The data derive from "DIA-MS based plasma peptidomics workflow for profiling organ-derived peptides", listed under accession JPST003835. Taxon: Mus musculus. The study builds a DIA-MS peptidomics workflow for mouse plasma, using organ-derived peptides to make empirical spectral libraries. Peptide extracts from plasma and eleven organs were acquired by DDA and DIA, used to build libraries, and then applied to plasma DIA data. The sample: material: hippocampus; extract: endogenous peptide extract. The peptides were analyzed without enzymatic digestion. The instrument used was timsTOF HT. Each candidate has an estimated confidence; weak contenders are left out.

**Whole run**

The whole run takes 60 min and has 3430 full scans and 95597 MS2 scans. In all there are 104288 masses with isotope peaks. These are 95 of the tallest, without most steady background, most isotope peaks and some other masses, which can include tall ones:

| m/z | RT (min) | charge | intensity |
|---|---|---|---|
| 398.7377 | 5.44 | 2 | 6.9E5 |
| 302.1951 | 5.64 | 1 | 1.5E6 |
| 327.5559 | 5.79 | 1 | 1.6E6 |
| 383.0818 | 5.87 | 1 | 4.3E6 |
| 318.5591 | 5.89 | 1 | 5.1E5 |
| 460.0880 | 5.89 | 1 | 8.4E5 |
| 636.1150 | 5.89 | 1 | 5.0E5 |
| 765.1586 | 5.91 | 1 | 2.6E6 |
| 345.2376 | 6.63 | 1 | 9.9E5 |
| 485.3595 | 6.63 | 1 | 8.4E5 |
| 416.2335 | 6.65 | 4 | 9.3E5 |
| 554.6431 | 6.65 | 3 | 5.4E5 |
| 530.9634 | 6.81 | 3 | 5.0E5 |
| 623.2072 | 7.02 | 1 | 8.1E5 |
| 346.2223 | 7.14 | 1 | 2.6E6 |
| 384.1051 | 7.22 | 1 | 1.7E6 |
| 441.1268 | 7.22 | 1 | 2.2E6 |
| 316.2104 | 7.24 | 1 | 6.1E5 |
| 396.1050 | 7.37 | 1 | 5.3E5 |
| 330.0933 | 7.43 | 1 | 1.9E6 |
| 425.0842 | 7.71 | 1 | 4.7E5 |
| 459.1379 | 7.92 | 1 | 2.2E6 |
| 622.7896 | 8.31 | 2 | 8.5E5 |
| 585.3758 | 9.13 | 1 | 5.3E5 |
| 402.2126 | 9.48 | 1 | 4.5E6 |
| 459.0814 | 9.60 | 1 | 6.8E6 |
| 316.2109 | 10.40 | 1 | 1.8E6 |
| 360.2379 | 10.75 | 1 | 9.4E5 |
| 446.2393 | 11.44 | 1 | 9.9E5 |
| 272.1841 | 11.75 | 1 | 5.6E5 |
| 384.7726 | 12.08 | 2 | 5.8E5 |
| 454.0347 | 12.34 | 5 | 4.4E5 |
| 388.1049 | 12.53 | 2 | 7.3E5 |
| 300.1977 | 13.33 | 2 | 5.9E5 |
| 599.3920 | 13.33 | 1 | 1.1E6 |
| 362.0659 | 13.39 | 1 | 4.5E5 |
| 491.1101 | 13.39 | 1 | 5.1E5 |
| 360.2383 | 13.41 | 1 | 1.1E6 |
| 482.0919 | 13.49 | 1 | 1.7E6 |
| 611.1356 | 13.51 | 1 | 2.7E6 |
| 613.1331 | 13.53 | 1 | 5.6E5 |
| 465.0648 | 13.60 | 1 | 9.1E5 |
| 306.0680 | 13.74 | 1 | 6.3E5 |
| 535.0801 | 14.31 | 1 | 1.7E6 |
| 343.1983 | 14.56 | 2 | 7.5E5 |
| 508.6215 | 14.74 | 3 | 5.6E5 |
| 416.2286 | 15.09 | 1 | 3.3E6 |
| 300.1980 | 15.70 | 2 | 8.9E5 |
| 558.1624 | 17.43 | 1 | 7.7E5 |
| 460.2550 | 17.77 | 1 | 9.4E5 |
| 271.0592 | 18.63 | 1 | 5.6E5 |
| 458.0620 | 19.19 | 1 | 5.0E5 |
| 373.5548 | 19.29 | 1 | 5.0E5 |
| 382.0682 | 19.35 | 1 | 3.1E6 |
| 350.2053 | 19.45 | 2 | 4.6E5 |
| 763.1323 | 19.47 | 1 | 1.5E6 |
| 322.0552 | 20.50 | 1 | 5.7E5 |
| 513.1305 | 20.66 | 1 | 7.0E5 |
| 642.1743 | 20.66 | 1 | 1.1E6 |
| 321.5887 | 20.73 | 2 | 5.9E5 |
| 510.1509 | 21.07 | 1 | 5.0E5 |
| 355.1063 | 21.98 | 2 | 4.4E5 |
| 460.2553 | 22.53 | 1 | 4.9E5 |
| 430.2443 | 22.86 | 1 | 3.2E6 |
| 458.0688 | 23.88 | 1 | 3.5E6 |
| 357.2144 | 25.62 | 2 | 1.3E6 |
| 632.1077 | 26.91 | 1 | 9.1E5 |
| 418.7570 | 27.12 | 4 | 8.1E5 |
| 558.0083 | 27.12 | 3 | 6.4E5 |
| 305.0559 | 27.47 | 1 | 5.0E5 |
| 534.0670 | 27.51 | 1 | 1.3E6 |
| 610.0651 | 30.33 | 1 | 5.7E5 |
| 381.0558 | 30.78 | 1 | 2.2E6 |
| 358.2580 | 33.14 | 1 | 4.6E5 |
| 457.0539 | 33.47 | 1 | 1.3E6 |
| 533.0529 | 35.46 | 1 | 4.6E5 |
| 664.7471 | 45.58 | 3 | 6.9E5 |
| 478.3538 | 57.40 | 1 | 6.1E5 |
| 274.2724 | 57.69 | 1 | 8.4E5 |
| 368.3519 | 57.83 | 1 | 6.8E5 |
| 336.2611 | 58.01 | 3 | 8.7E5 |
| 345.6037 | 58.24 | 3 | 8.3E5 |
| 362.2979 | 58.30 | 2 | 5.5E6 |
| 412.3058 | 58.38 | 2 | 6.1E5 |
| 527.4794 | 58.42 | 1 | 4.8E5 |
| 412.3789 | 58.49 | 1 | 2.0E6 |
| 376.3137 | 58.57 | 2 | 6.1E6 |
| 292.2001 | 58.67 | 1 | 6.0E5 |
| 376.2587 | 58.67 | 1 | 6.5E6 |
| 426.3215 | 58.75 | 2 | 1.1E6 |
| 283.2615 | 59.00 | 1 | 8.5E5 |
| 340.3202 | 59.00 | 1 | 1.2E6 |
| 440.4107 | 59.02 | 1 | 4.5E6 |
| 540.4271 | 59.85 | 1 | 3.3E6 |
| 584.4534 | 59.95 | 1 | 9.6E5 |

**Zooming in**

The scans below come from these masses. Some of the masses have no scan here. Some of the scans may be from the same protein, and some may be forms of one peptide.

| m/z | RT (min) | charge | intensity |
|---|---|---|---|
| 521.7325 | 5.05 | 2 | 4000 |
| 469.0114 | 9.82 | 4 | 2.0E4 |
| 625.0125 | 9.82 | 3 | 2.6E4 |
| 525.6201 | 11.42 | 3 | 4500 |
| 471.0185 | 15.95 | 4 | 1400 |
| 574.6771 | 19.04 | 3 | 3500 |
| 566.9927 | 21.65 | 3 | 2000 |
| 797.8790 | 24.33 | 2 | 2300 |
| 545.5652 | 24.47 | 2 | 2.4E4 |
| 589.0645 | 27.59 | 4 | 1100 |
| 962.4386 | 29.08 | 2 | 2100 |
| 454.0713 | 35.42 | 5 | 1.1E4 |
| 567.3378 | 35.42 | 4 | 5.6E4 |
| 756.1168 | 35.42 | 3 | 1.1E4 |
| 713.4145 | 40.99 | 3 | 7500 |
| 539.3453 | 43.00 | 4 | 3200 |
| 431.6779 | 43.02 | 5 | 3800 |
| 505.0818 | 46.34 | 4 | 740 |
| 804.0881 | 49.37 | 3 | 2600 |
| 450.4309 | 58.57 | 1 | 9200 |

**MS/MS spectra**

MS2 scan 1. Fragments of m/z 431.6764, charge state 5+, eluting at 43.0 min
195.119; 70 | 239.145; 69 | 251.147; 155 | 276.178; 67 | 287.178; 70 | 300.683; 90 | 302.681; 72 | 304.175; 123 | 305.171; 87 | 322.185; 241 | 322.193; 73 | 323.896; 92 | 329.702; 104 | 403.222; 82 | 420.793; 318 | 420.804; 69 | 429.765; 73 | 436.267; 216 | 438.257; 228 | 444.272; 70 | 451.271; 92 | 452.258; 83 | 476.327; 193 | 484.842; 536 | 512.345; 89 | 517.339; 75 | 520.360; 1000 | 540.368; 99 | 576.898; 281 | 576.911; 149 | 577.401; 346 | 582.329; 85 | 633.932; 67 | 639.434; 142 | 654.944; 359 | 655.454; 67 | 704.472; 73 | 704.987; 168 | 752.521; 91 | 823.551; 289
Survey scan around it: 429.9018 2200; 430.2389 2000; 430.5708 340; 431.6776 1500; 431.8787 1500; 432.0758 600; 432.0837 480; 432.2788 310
Peak identities:
* 251.15 = b2
* 300.68 = b6-H2O++
* 304.18 = b3-H2O
* 322.19 = b3
* 420.79 = y7++
* 452.26 = b9++
* 476.33 = y8-NH3++
* 484.84 = y8++
* 520.36 = y9++
* 540.37 = y4-NH3
* 576.90 = y10++
* 577.40 = y10++ 13C
* 639.43 = y5-NH3
* 654.94 = y12++
* 704.47 = y13++
* 752.52 = y6-NH3
* 823.55 = y7-NH3
ID: HLAPKAEVGVIAKALVRLLR
How sure: 0.90

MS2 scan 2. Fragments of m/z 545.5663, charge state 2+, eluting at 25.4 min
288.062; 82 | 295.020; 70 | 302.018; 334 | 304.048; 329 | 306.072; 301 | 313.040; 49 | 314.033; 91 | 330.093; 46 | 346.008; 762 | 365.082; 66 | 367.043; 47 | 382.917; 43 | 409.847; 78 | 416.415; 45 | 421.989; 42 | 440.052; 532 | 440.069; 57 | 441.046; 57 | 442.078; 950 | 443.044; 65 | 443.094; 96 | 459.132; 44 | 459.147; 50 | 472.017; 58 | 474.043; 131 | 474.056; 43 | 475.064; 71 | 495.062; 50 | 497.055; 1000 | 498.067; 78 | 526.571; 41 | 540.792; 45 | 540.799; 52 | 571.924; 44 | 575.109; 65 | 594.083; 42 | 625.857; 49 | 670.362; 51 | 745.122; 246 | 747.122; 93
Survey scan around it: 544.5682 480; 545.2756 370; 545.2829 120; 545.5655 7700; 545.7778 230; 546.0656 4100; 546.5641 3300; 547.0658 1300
Peak identities: none made
ID: no peptide assigned

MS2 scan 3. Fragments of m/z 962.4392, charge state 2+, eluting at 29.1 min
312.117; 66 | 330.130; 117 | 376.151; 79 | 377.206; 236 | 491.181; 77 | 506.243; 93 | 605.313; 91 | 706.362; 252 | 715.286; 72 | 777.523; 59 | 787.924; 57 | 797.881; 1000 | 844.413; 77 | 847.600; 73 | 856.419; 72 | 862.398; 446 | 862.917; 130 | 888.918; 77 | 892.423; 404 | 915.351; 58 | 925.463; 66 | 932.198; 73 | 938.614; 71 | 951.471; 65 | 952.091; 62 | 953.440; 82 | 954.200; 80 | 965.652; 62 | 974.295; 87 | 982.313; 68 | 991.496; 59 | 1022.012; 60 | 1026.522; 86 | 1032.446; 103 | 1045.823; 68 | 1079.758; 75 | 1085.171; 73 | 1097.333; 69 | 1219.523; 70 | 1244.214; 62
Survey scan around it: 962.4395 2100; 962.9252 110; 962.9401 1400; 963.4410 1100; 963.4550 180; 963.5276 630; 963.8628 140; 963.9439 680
Peak identities:
* 312.12 = b3-H2O
* 330.13 = b3
* 376.15 = internal PYD
* 377.21 = y3
* 491.18 = internal PYDD
* 506.24 = y4
* 605.31 = y5
* 706.36 = y6
* 797.88 = y14++
* 862.40 = y15++
* 888.92 = b16++
* 892.42 = y8
* 953.44 = p-H2O++
* 991.50 = y9
* 1032.45 = b9
ID: EAEPYDDIVGETVEKTE
How sure: 0.99

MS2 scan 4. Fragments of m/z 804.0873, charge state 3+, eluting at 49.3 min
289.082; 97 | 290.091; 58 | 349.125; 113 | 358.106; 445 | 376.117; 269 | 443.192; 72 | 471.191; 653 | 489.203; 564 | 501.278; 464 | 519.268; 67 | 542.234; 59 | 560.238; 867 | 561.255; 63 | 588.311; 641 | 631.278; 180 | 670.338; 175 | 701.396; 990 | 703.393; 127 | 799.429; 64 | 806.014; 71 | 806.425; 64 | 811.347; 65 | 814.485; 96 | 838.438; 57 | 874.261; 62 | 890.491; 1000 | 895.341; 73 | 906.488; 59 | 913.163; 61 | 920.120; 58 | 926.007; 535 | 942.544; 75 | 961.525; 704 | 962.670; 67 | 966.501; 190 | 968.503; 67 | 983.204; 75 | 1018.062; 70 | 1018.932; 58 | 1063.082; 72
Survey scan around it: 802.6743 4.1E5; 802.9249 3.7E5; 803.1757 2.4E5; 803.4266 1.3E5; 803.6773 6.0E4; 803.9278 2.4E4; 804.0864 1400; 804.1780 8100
Peak identities:
* 289.08 = b2
* 358.11 = b3-H2O
* 376.12 = b3
* 471.19 = b4-H2O
* 489.20 = b4
* 501.28 = y4
* 542.23 = b5-H2O
* 560.24 = b5
* 588.31 = y5
* 631.28 = b6
* 670.34 = b12++
* 701.40 = y6
* 814.49 = y7
* 890.49 = y15++
* 926.01 = y16++
* 942.54 = y8
* 961.53 = y17++
* 1018.06 = y18++
ID: [Acetyl]-MDSLAAPQDRLVEQLLSPRTQ
How sure: 0.99

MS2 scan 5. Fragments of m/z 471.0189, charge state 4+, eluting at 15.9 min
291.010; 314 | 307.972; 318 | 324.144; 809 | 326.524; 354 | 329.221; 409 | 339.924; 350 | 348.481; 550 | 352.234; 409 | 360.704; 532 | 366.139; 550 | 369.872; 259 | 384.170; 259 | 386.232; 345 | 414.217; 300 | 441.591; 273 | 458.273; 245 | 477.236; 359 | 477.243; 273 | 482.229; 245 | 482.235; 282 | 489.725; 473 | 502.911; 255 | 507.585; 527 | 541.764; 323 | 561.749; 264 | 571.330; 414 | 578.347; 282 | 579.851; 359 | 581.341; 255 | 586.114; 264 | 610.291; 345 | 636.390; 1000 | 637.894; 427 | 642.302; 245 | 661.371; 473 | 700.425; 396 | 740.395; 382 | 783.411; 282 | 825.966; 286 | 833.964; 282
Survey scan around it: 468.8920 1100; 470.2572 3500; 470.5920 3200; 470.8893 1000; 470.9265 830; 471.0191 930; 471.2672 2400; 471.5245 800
Peak identities:
* 329.22 = internal ISK
* 366.14 = b5-NH3
* 386.23 = y7-NH3++
* 482.24 = b6
* 571.33 = y10-NH3++
* 579.85 = y10++
* 610.29 = b7
* 636.39 = y11++
* 700.43 = y12++
ID: PGGGNVQIQNKKVDISKV
How sure: 0.60
Other possibilities: something unlisted, probability 0.40

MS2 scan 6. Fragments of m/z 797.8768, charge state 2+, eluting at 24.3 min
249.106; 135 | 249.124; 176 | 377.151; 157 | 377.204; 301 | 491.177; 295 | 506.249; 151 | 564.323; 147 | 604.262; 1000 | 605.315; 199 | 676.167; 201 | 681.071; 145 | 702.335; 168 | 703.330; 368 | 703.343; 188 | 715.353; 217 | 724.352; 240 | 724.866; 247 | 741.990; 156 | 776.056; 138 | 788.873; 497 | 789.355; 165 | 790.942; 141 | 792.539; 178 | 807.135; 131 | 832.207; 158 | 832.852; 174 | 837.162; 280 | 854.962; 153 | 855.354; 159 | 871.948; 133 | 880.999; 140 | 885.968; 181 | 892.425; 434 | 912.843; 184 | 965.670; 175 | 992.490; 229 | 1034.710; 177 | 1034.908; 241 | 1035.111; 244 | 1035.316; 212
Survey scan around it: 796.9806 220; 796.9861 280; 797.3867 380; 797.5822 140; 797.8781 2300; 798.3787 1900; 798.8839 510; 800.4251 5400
Compared with scan 3, this peptide measures about 329.12 Da lighter. The peaks in common include scan 3's y3, y4, y5 and y8. Shifted by that mass, divided by the ion's charge: that scan's b9 to 703.33 (b6 here), b16++ to 724.35 (b13++ here).
Peak identities:
* 249.11 = y2
* 377.20 = y3
* 491.18 = b4
* 506.25 = y4
* 604.26 = b5
* 605.32 = y5
* 703.33 = b6
* 715.35 = b13-H2O++
* 724.35 = b13++
* 788.87 = p-H2O++
* 892.43 = y8
ID: PYDDIVGETVEKTE
How sure: 0.99

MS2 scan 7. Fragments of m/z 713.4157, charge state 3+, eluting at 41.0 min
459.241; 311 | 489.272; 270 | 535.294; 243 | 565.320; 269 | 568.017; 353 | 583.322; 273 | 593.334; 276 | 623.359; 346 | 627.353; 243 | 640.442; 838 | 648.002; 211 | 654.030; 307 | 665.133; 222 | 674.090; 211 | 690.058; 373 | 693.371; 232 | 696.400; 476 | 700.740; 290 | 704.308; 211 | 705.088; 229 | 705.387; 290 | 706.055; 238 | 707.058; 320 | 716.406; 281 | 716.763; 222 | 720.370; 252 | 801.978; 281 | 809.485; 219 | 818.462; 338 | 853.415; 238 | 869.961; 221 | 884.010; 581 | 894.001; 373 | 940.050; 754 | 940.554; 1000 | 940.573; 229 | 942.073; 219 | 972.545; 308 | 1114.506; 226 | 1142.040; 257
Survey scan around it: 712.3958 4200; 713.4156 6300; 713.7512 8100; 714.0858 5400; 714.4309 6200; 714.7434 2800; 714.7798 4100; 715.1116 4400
Peak identities:
* 640.44 = y6
* 801.98 = y15++
* 940.05 = y17++
* 940.55 = y17++ 13C
* 940.57 = y9
ID: MKLYSLSVLYKGDPKAVLL
How sure: 0.60
Other possibilities: something unlisted, probability 0.40

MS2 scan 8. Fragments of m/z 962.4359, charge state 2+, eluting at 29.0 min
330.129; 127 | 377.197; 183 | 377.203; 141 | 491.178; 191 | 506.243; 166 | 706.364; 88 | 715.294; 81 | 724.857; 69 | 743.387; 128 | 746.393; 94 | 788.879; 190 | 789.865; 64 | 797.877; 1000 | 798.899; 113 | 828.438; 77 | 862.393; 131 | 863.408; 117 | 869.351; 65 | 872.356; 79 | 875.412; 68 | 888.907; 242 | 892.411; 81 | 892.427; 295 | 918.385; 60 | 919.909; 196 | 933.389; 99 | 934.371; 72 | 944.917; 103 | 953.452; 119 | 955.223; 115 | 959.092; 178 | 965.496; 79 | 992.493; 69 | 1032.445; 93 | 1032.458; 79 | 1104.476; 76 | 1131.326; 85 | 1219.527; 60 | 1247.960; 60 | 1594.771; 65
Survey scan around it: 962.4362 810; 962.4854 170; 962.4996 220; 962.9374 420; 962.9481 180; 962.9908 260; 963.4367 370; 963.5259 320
Same precursor as scan 3 and at about the same time. Recurring here: that scan's b9, b16++, y3, y4, y6, y8, y14++ and y15++.
Peak identities:
* 330.13 = b3
* 377.20 = y3
* 491.18 = internal PYDD
* 506.24 = y4
* 706.36 = y6
* 788.88 = y14-H2O++
* 797.88 = y14++
* 862.39 = y15++
* 875.41 = y8-NH3
* 888.91 = b16++
* 892.43 = y8
* 933.39 = b8
* 953.45 = p-H2O++
* 1032.46 = b9
* 1594.77 = y14
ID: EAEPYDDIVGETVEKTE
How sure: 0.99

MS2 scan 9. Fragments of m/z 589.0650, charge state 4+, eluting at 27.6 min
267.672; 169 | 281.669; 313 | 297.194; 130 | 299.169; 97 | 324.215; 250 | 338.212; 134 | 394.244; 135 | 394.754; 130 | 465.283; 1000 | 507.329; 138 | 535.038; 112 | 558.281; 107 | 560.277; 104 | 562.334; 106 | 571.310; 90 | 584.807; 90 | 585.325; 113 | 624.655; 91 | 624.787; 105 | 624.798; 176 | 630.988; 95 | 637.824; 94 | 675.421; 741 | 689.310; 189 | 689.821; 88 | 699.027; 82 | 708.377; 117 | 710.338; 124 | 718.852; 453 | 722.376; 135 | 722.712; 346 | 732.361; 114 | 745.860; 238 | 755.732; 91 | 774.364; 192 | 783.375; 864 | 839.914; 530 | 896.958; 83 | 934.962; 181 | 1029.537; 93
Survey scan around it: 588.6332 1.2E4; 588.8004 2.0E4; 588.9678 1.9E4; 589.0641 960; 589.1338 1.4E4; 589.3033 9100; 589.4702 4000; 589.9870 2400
Peak identities:
* 281.67 = b6++
* 297.19 = b3
* 299.17 = y3-H2O
* 338.21 = b7++
* 394.24 = b4
* 394.75 = b8++
* 465.28 = b5
* 558.28 = y9++
* 560.28 = y14+++
* 562.33 = b6
* 584.81 = p-NH3++++
* 675.42 = b7
* 710.34 = y12-NH3++
* 718.85 = y12++
* 722.38 = b19+++
* 774.36 = y13-H2O++
* 783.38 = y13++
* 839.91 = y14++
ID: APKPAPILESSFKDRDHFQLG
How sure: 0.90

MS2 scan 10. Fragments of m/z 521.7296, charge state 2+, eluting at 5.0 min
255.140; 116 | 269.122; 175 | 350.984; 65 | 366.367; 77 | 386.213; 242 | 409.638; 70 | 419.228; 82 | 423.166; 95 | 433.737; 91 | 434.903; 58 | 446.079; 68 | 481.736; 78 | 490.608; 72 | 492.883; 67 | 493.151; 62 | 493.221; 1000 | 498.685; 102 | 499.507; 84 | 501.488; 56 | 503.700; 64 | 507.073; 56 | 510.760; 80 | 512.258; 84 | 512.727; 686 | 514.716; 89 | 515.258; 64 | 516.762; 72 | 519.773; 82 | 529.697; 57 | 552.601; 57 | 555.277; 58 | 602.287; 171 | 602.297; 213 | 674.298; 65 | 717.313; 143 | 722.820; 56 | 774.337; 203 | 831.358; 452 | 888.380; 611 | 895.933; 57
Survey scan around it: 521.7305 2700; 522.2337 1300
Peak identities:
* 269.12 = b4
* 386.21 = y4
* 423.17 = b6-H2O
* 493.22 = y11++
* 512.73 = p-H2O++
* 515.26 = y5
* 602.29 = y6
* 717.31 = y7
* 774.34 = y8
* 831.36 = y9
* 888.38 = y10
ID: GPGGGDSEGGPR
How sure: 0.99

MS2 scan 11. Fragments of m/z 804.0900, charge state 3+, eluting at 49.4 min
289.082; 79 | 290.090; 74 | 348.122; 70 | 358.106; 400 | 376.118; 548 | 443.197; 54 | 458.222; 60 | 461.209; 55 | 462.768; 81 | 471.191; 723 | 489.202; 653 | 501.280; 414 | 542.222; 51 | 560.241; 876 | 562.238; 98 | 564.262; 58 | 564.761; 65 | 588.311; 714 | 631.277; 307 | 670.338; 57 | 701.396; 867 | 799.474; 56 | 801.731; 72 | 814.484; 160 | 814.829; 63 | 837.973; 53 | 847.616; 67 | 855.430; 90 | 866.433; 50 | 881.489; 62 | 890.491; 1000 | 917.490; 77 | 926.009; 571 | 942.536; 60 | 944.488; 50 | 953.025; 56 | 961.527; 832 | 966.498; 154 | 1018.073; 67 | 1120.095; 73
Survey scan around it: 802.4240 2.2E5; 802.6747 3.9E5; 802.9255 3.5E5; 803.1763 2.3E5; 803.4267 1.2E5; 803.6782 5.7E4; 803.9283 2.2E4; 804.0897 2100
Same precursor as scan 4 and at about the same time. Recurring here: scan 4's y5, y6, y7, y8, y15++, y16++, y17++ and y18++.
Peak identities:
* 348.12 = a3
* 358.11 = b3-H2O
* 376.12 = b3
* 461.21 = a4
* 462.77 = y8-H2O++
* 471.19 = b4-H2O
* 489.20 = b4
* 501.28 = y4
* 560.24 = b5
* 564.26 = b10++
* 564.76 = b10++ 13C
* 588.31 = y5
* 631.28 = b6
* 670.34 = b12++
* 701.40 = y6
* 814.48 = y7
* 855.43 = b15++
* 881.49 = y15-H2O++
* 890.49 = y15++
* 917.49 = y16-NH3++
* 926.01 = y16++
* 942.54 = y8
* 961.53 = y17++
* 1018.07 = y18++
ID: [Acetyl]-MDSLAAPQDRLVEQLLSPRTQ
How sure: 0.99

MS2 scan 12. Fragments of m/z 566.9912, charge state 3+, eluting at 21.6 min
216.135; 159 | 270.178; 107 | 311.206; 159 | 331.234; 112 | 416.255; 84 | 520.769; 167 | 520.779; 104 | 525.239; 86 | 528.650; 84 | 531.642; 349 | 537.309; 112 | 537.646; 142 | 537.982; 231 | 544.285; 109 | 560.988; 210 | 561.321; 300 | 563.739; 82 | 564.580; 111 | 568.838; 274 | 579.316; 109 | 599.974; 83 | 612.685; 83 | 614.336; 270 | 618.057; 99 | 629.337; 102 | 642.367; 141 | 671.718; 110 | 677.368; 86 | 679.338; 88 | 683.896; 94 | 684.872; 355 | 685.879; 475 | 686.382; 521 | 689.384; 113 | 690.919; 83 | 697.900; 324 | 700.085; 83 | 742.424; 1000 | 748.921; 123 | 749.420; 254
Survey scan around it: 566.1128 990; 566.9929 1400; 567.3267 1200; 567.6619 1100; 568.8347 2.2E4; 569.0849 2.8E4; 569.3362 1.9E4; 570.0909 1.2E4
Peak identities:
* 216.14 = b2
* 311.21 = b3-H2O
* 331.23 = y3
* 416.26 = b4
* 537.98 = y14+++
* 544.29 = b9++
* 560.99 = p-H2O+++
* 561.32 = p-NH3+++
* 642.37 = y11++
* 677.37 = y12-NH3++
* 684.87 = b12++
* 685.88 = y12++
* 686.38 = y12++ 13C
* 742.42 = y13++
* 748.92 = b13++
ID: SKLSSWQRNPALKLA
How sure: 0.90

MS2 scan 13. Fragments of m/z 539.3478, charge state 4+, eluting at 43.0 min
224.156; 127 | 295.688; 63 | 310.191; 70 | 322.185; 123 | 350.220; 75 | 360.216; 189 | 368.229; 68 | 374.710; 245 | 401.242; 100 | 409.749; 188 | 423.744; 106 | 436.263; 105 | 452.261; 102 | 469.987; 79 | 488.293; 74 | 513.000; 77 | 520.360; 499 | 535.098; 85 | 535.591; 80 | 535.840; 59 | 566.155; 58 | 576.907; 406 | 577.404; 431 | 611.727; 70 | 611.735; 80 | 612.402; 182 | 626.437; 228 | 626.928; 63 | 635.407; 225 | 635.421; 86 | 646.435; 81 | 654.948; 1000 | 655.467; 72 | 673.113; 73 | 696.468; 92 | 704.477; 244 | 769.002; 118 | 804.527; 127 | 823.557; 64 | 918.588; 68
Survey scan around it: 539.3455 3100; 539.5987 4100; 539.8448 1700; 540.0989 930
Same neutral mass as scan 1, at another charge and at about the same time. Recurring here: scan 1's b3, b9++, y9++, y10++, y12++ and y13++.
Peak identities:
* 322.19 = b3
* 368.23 = internal APKA
* 423.74 = b8++
* 452.26 = b9++
* 469.99 = y13+++
* 513.00 = y14+++
* 520.36 = y9++
* 535.10 = p-NH3++++
* 576.91 = y10++
* 577.40 = y10++ 13C
* 611.74 = y17+++
* 626.44 = y11++
* 635.41 = y18+++
* 646.44 = y12-NH3++
* 654.95 = y12++
* 673.11 = y19+++
* 704.48 = y13++
* 769.00 = y14++
* 804.53 = y15++
* 823.56 = y7-NH3
ID: HLAPKAEVGVIAKALVRLLR
How sure: 0.99

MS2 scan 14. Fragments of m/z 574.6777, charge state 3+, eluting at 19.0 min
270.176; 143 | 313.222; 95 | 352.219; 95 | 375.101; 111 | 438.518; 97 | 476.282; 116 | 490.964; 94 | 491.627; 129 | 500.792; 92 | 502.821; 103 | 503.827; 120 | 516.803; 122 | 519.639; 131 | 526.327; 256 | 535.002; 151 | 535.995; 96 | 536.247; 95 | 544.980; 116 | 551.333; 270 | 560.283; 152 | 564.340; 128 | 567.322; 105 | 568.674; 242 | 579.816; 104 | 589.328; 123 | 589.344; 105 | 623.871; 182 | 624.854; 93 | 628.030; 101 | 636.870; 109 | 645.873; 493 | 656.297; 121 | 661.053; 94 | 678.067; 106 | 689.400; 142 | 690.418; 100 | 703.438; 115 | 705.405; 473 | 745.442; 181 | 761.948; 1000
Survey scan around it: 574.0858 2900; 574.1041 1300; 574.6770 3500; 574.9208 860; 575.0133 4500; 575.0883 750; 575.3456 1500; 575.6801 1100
Peak identities:
* 313.22 = b3
* 352.22 = y6++
* 476.28 = b4
* 516.80 = y9++
* 567.32 = y10++
* 568.67 = p-H2O+++
* 623.87 = y11++
* 624.85 = b11++
* 690.42 = b6
* 703.44 = y6
* 705.41 = y12++
* 745.44 = b13++
* 761.95 = y13++
ID: AKLYLTNSKQTKLLT
How sure: 0.99

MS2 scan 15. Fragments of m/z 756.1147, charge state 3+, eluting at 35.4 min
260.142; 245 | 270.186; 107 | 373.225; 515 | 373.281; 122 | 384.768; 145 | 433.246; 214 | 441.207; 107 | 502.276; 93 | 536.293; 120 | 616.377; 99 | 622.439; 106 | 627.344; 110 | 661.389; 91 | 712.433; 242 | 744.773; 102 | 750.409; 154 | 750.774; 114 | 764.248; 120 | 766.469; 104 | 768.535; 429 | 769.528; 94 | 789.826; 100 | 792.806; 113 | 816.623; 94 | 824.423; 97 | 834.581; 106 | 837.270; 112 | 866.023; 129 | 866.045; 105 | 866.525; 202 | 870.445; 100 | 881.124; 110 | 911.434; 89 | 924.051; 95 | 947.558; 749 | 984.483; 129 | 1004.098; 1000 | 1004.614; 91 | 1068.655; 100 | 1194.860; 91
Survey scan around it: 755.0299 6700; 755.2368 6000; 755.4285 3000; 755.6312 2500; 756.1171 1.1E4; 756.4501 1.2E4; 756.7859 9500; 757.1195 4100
Peak identities:
* 260.14 = b2
* 373.23 = b3
* 373.28 = y3
* 384.77 = y7++
* 536.29 = b4
* 616.38 = y11++
* 712.43 = y19+++
* 768.54 = y7
* 866.02 = y16++
* 866.53 = y8-NH3
* 947.56 = y17++
* 1004.10 = y18++
ID: MKLYSLSVLYKGDPKAVLLK
How sure: 0.90

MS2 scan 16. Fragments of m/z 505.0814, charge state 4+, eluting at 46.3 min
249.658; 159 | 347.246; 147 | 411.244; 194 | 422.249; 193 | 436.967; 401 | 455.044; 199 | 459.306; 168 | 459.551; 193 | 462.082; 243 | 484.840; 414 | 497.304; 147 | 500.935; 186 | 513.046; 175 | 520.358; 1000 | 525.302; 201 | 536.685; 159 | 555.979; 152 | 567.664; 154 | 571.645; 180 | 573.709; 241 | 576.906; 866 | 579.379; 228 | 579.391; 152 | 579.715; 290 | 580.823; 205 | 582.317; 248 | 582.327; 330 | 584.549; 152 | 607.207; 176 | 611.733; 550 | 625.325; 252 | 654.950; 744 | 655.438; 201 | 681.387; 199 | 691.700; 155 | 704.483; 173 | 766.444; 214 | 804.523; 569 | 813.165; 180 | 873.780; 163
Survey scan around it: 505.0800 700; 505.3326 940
Relative to scan 1, the neutral mass is about 137.05 Da lighter. The peaks in common include that scan's y8++, y9++, y10++, y12++ and y13++.
Peak identities:
* 347.25 = y9+++
* 436.97 = y12+++
* 484.84 = y8++
* 520.36 = y9++
* 525.30 = internal PKAEV
* 536.69 = y15+++
* 576.91 = y10++
* 579.38 = y16+++
* 579.72 = y16+++ 13C
* 582.33 = internal PKAEVG
* 611.73 = y17+++
* 654.95 = y12++
* 704.48 = y13++
* 766.44 = b8
* 804.52 = y15++
ID: LAPKAEVGVIAKALVRLLR
How sure: 0.99

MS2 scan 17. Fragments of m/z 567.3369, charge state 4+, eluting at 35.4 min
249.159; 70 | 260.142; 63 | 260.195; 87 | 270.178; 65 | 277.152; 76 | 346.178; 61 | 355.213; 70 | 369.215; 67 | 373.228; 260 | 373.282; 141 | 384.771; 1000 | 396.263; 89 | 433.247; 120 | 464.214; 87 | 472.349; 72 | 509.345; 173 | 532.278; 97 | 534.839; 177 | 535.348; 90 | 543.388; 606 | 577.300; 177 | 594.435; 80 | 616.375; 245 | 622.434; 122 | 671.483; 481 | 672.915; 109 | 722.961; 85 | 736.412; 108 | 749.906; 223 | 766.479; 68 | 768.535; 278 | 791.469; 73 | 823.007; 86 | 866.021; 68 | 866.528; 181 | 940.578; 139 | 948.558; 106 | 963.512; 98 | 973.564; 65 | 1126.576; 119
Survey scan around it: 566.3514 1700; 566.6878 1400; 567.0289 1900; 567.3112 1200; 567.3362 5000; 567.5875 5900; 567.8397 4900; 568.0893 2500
The same neutral mass as scan 15, in a different charge state and at about the same time. The peaks in common include that scan's b2, b3, y3, y7, y7++, y11++ and y16++.
Peak identities:
* 260.14 = b2
* 260.20 = y2
* 355.21 = b3-H2O
* 373.23 = b3
* 373.28 = y3
* 384.77 = y7++
* 396.26 = internal PKAV
* 464.21 = internal YKGD
* 472.35 = y4
* 509.35 = internal PKAVL
* 534.84 = y10++
* 543.39 = y5
* 616.38 = y11++
* 671.48 = y6
* 672.92 = y12++
* 736.41 = b6
* 749.91 = b13++
* 768.54 = y7
* 866.02 = y16++
* 866.53 = y8-NH3
* 940.58 = y9
ID: MKLYSLSVLYKGDPKAVLLK
How sure: 0.99

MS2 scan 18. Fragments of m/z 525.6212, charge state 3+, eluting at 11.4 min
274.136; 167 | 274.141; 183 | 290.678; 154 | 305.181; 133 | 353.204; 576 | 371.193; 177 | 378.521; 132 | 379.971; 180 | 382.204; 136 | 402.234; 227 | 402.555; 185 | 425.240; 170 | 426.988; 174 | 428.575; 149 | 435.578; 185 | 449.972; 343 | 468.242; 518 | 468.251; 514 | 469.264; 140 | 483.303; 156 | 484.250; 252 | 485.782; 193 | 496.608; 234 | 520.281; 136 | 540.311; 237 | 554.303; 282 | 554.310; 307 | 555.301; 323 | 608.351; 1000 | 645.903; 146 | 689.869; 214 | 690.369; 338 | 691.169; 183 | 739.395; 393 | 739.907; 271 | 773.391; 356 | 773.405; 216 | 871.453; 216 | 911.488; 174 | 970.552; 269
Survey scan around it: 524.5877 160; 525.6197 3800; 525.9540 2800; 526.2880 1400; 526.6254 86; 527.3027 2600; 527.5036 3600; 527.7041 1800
Peak identities:
* 274.14 = y3
* 353.20 = b7++
* 371.19 = y4
* 468.24 = y5
* 484.25 = y10++
* 485.78 = b10++
* 520.28 = b5-NH3
* 554.31 = b11++
* 608.35 = b6
* 689.87 = y14++
* 690.37 = y14++ 13C
* 739.40 = y15++
* 773.39 = y8
* 970.55 = b10
ID: PVSRPAPPPAHPPPSA
How sure: 0.99

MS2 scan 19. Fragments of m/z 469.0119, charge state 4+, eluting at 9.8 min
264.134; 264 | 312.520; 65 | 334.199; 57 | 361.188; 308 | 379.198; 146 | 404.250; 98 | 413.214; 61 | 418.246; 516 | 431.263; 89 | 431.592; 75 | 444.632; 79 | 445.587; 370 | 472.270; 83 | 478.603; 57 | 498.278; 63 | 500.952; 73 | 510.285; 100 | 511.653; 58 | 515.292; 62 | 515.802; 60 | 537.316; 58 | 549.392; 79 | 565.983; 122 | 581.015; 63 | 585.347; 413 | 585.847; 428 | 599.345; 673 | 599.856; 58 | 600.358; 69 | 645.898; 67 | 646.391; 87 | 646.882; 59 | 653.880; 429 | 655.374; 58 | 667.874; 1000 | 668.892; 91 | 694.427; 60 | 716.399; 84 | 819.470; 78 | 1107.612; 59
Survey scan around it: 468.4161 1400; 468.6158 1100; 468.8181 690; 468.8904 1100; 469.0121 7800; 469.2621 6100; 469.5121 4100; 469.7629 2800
Peak identities:
* 334.20 = b6++
* 379.20 = internal PPPS
* 418.25 = b8++
* 445.59 = b13+++
* 510.29 = b15+++
* 515.29 = b10++
* 537.32 = internal PVSRP
* 599.35 = b12++
* 667.87 = b13++
* 716.40 = b14++
ID: ARPVSRPAPPPAHPPPSAA
How sure: 0.90

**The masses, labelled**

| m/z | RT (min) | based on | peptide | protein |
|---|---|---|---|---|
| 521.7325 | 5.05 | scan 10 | GPGGGDSEGGPR | Prkcg |
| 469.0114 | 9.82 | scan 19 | ARPVSRPAPPPAHPPPSAA | Chchd10 |
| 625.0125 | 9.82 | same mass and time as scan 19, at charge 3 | ARPVSRPAPPPAHPPPSAA | Chchd10 |
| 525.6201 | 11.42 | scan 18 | PVSRPAPPPAHPPPSA | Chchd10 |
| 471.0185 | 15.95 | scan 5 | PGGGNVQIQNKKVDISKV (uncertain) | Map4, if the peptide is right |
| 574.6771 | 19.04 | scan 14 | AKLYLTNSKQTKLLT | Ap3b2 (or a close relative) |
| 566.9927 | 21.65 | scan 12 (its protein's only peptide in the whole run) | SKLSSWQRNPALKLA | Ncdn (rests on one peptide) |
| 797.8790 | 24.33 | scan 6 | PYDDIVGETVEKTE | Map4 |
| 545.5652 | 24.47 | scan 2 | unassigned | - |
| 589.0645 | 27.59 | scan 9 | APKPAPILESSFKDRDHFQLG | Ap3b2 |
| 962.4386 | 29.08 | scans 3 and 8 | EAEPYDDIVGETVEKTE | Map4 |
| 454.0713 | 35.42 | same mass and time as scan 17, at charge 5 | MKLYSLSVLYKGDPKAVLLK | Ykt6 |
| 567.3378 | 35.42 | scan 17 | MKLYSLSVLYKGDPKAVLLK | Ykt6 |
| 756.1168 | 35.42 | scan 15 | MKLYSLSVLYKGDPKAVLLK | Ykt6 |
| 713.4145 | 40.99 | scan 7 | MKLYSLSVLYKGDPKAVLL (uncertain) | Ykt6, if the peptide is right |
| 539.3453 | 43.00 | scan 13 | HLAPKAEVGVIAKALVRLLR | Ap3b2 |
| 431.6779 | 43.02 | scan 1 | HLAPKAEVGVIAKALVRLLR | Ap3b2 |
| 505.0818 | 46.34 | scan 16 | LAPKAEVGVIAKALVRLLR | Ap3b2 |
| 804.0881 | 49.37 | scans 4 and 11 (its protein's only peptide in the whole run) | [Acetyl]-MDSLAAPQDRLVEQLLSPRTQ | Septin (A0A338P6R8) (rests on one peptide) |
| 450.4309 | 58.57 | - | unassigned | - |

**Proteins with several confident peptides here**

- Scans 1, 9, 13, 14 and 16: 4 peptides of AP-3 complex subunit beta-2 (Ap3b2, Q9JME5). These scans cover residues 330-349, 546-560 and 605-625 of its 1082 residues. 1 of the peptides could also come from a close relative.
- Scans 3, 6 and 8: 2 peptides of Microtubule-associated protein 4 (Map4, P27546). These scans cover residues 30-46 of its 1125 residues. Scan 5 may belong here too.
- Scans 18 and 19: 2 peptides of Coiled-coil-helix-coiled-coil-helix domain containing 10 (Chchd10, Q7TNL9). These scans cover residues 10-28 of its 138 residues.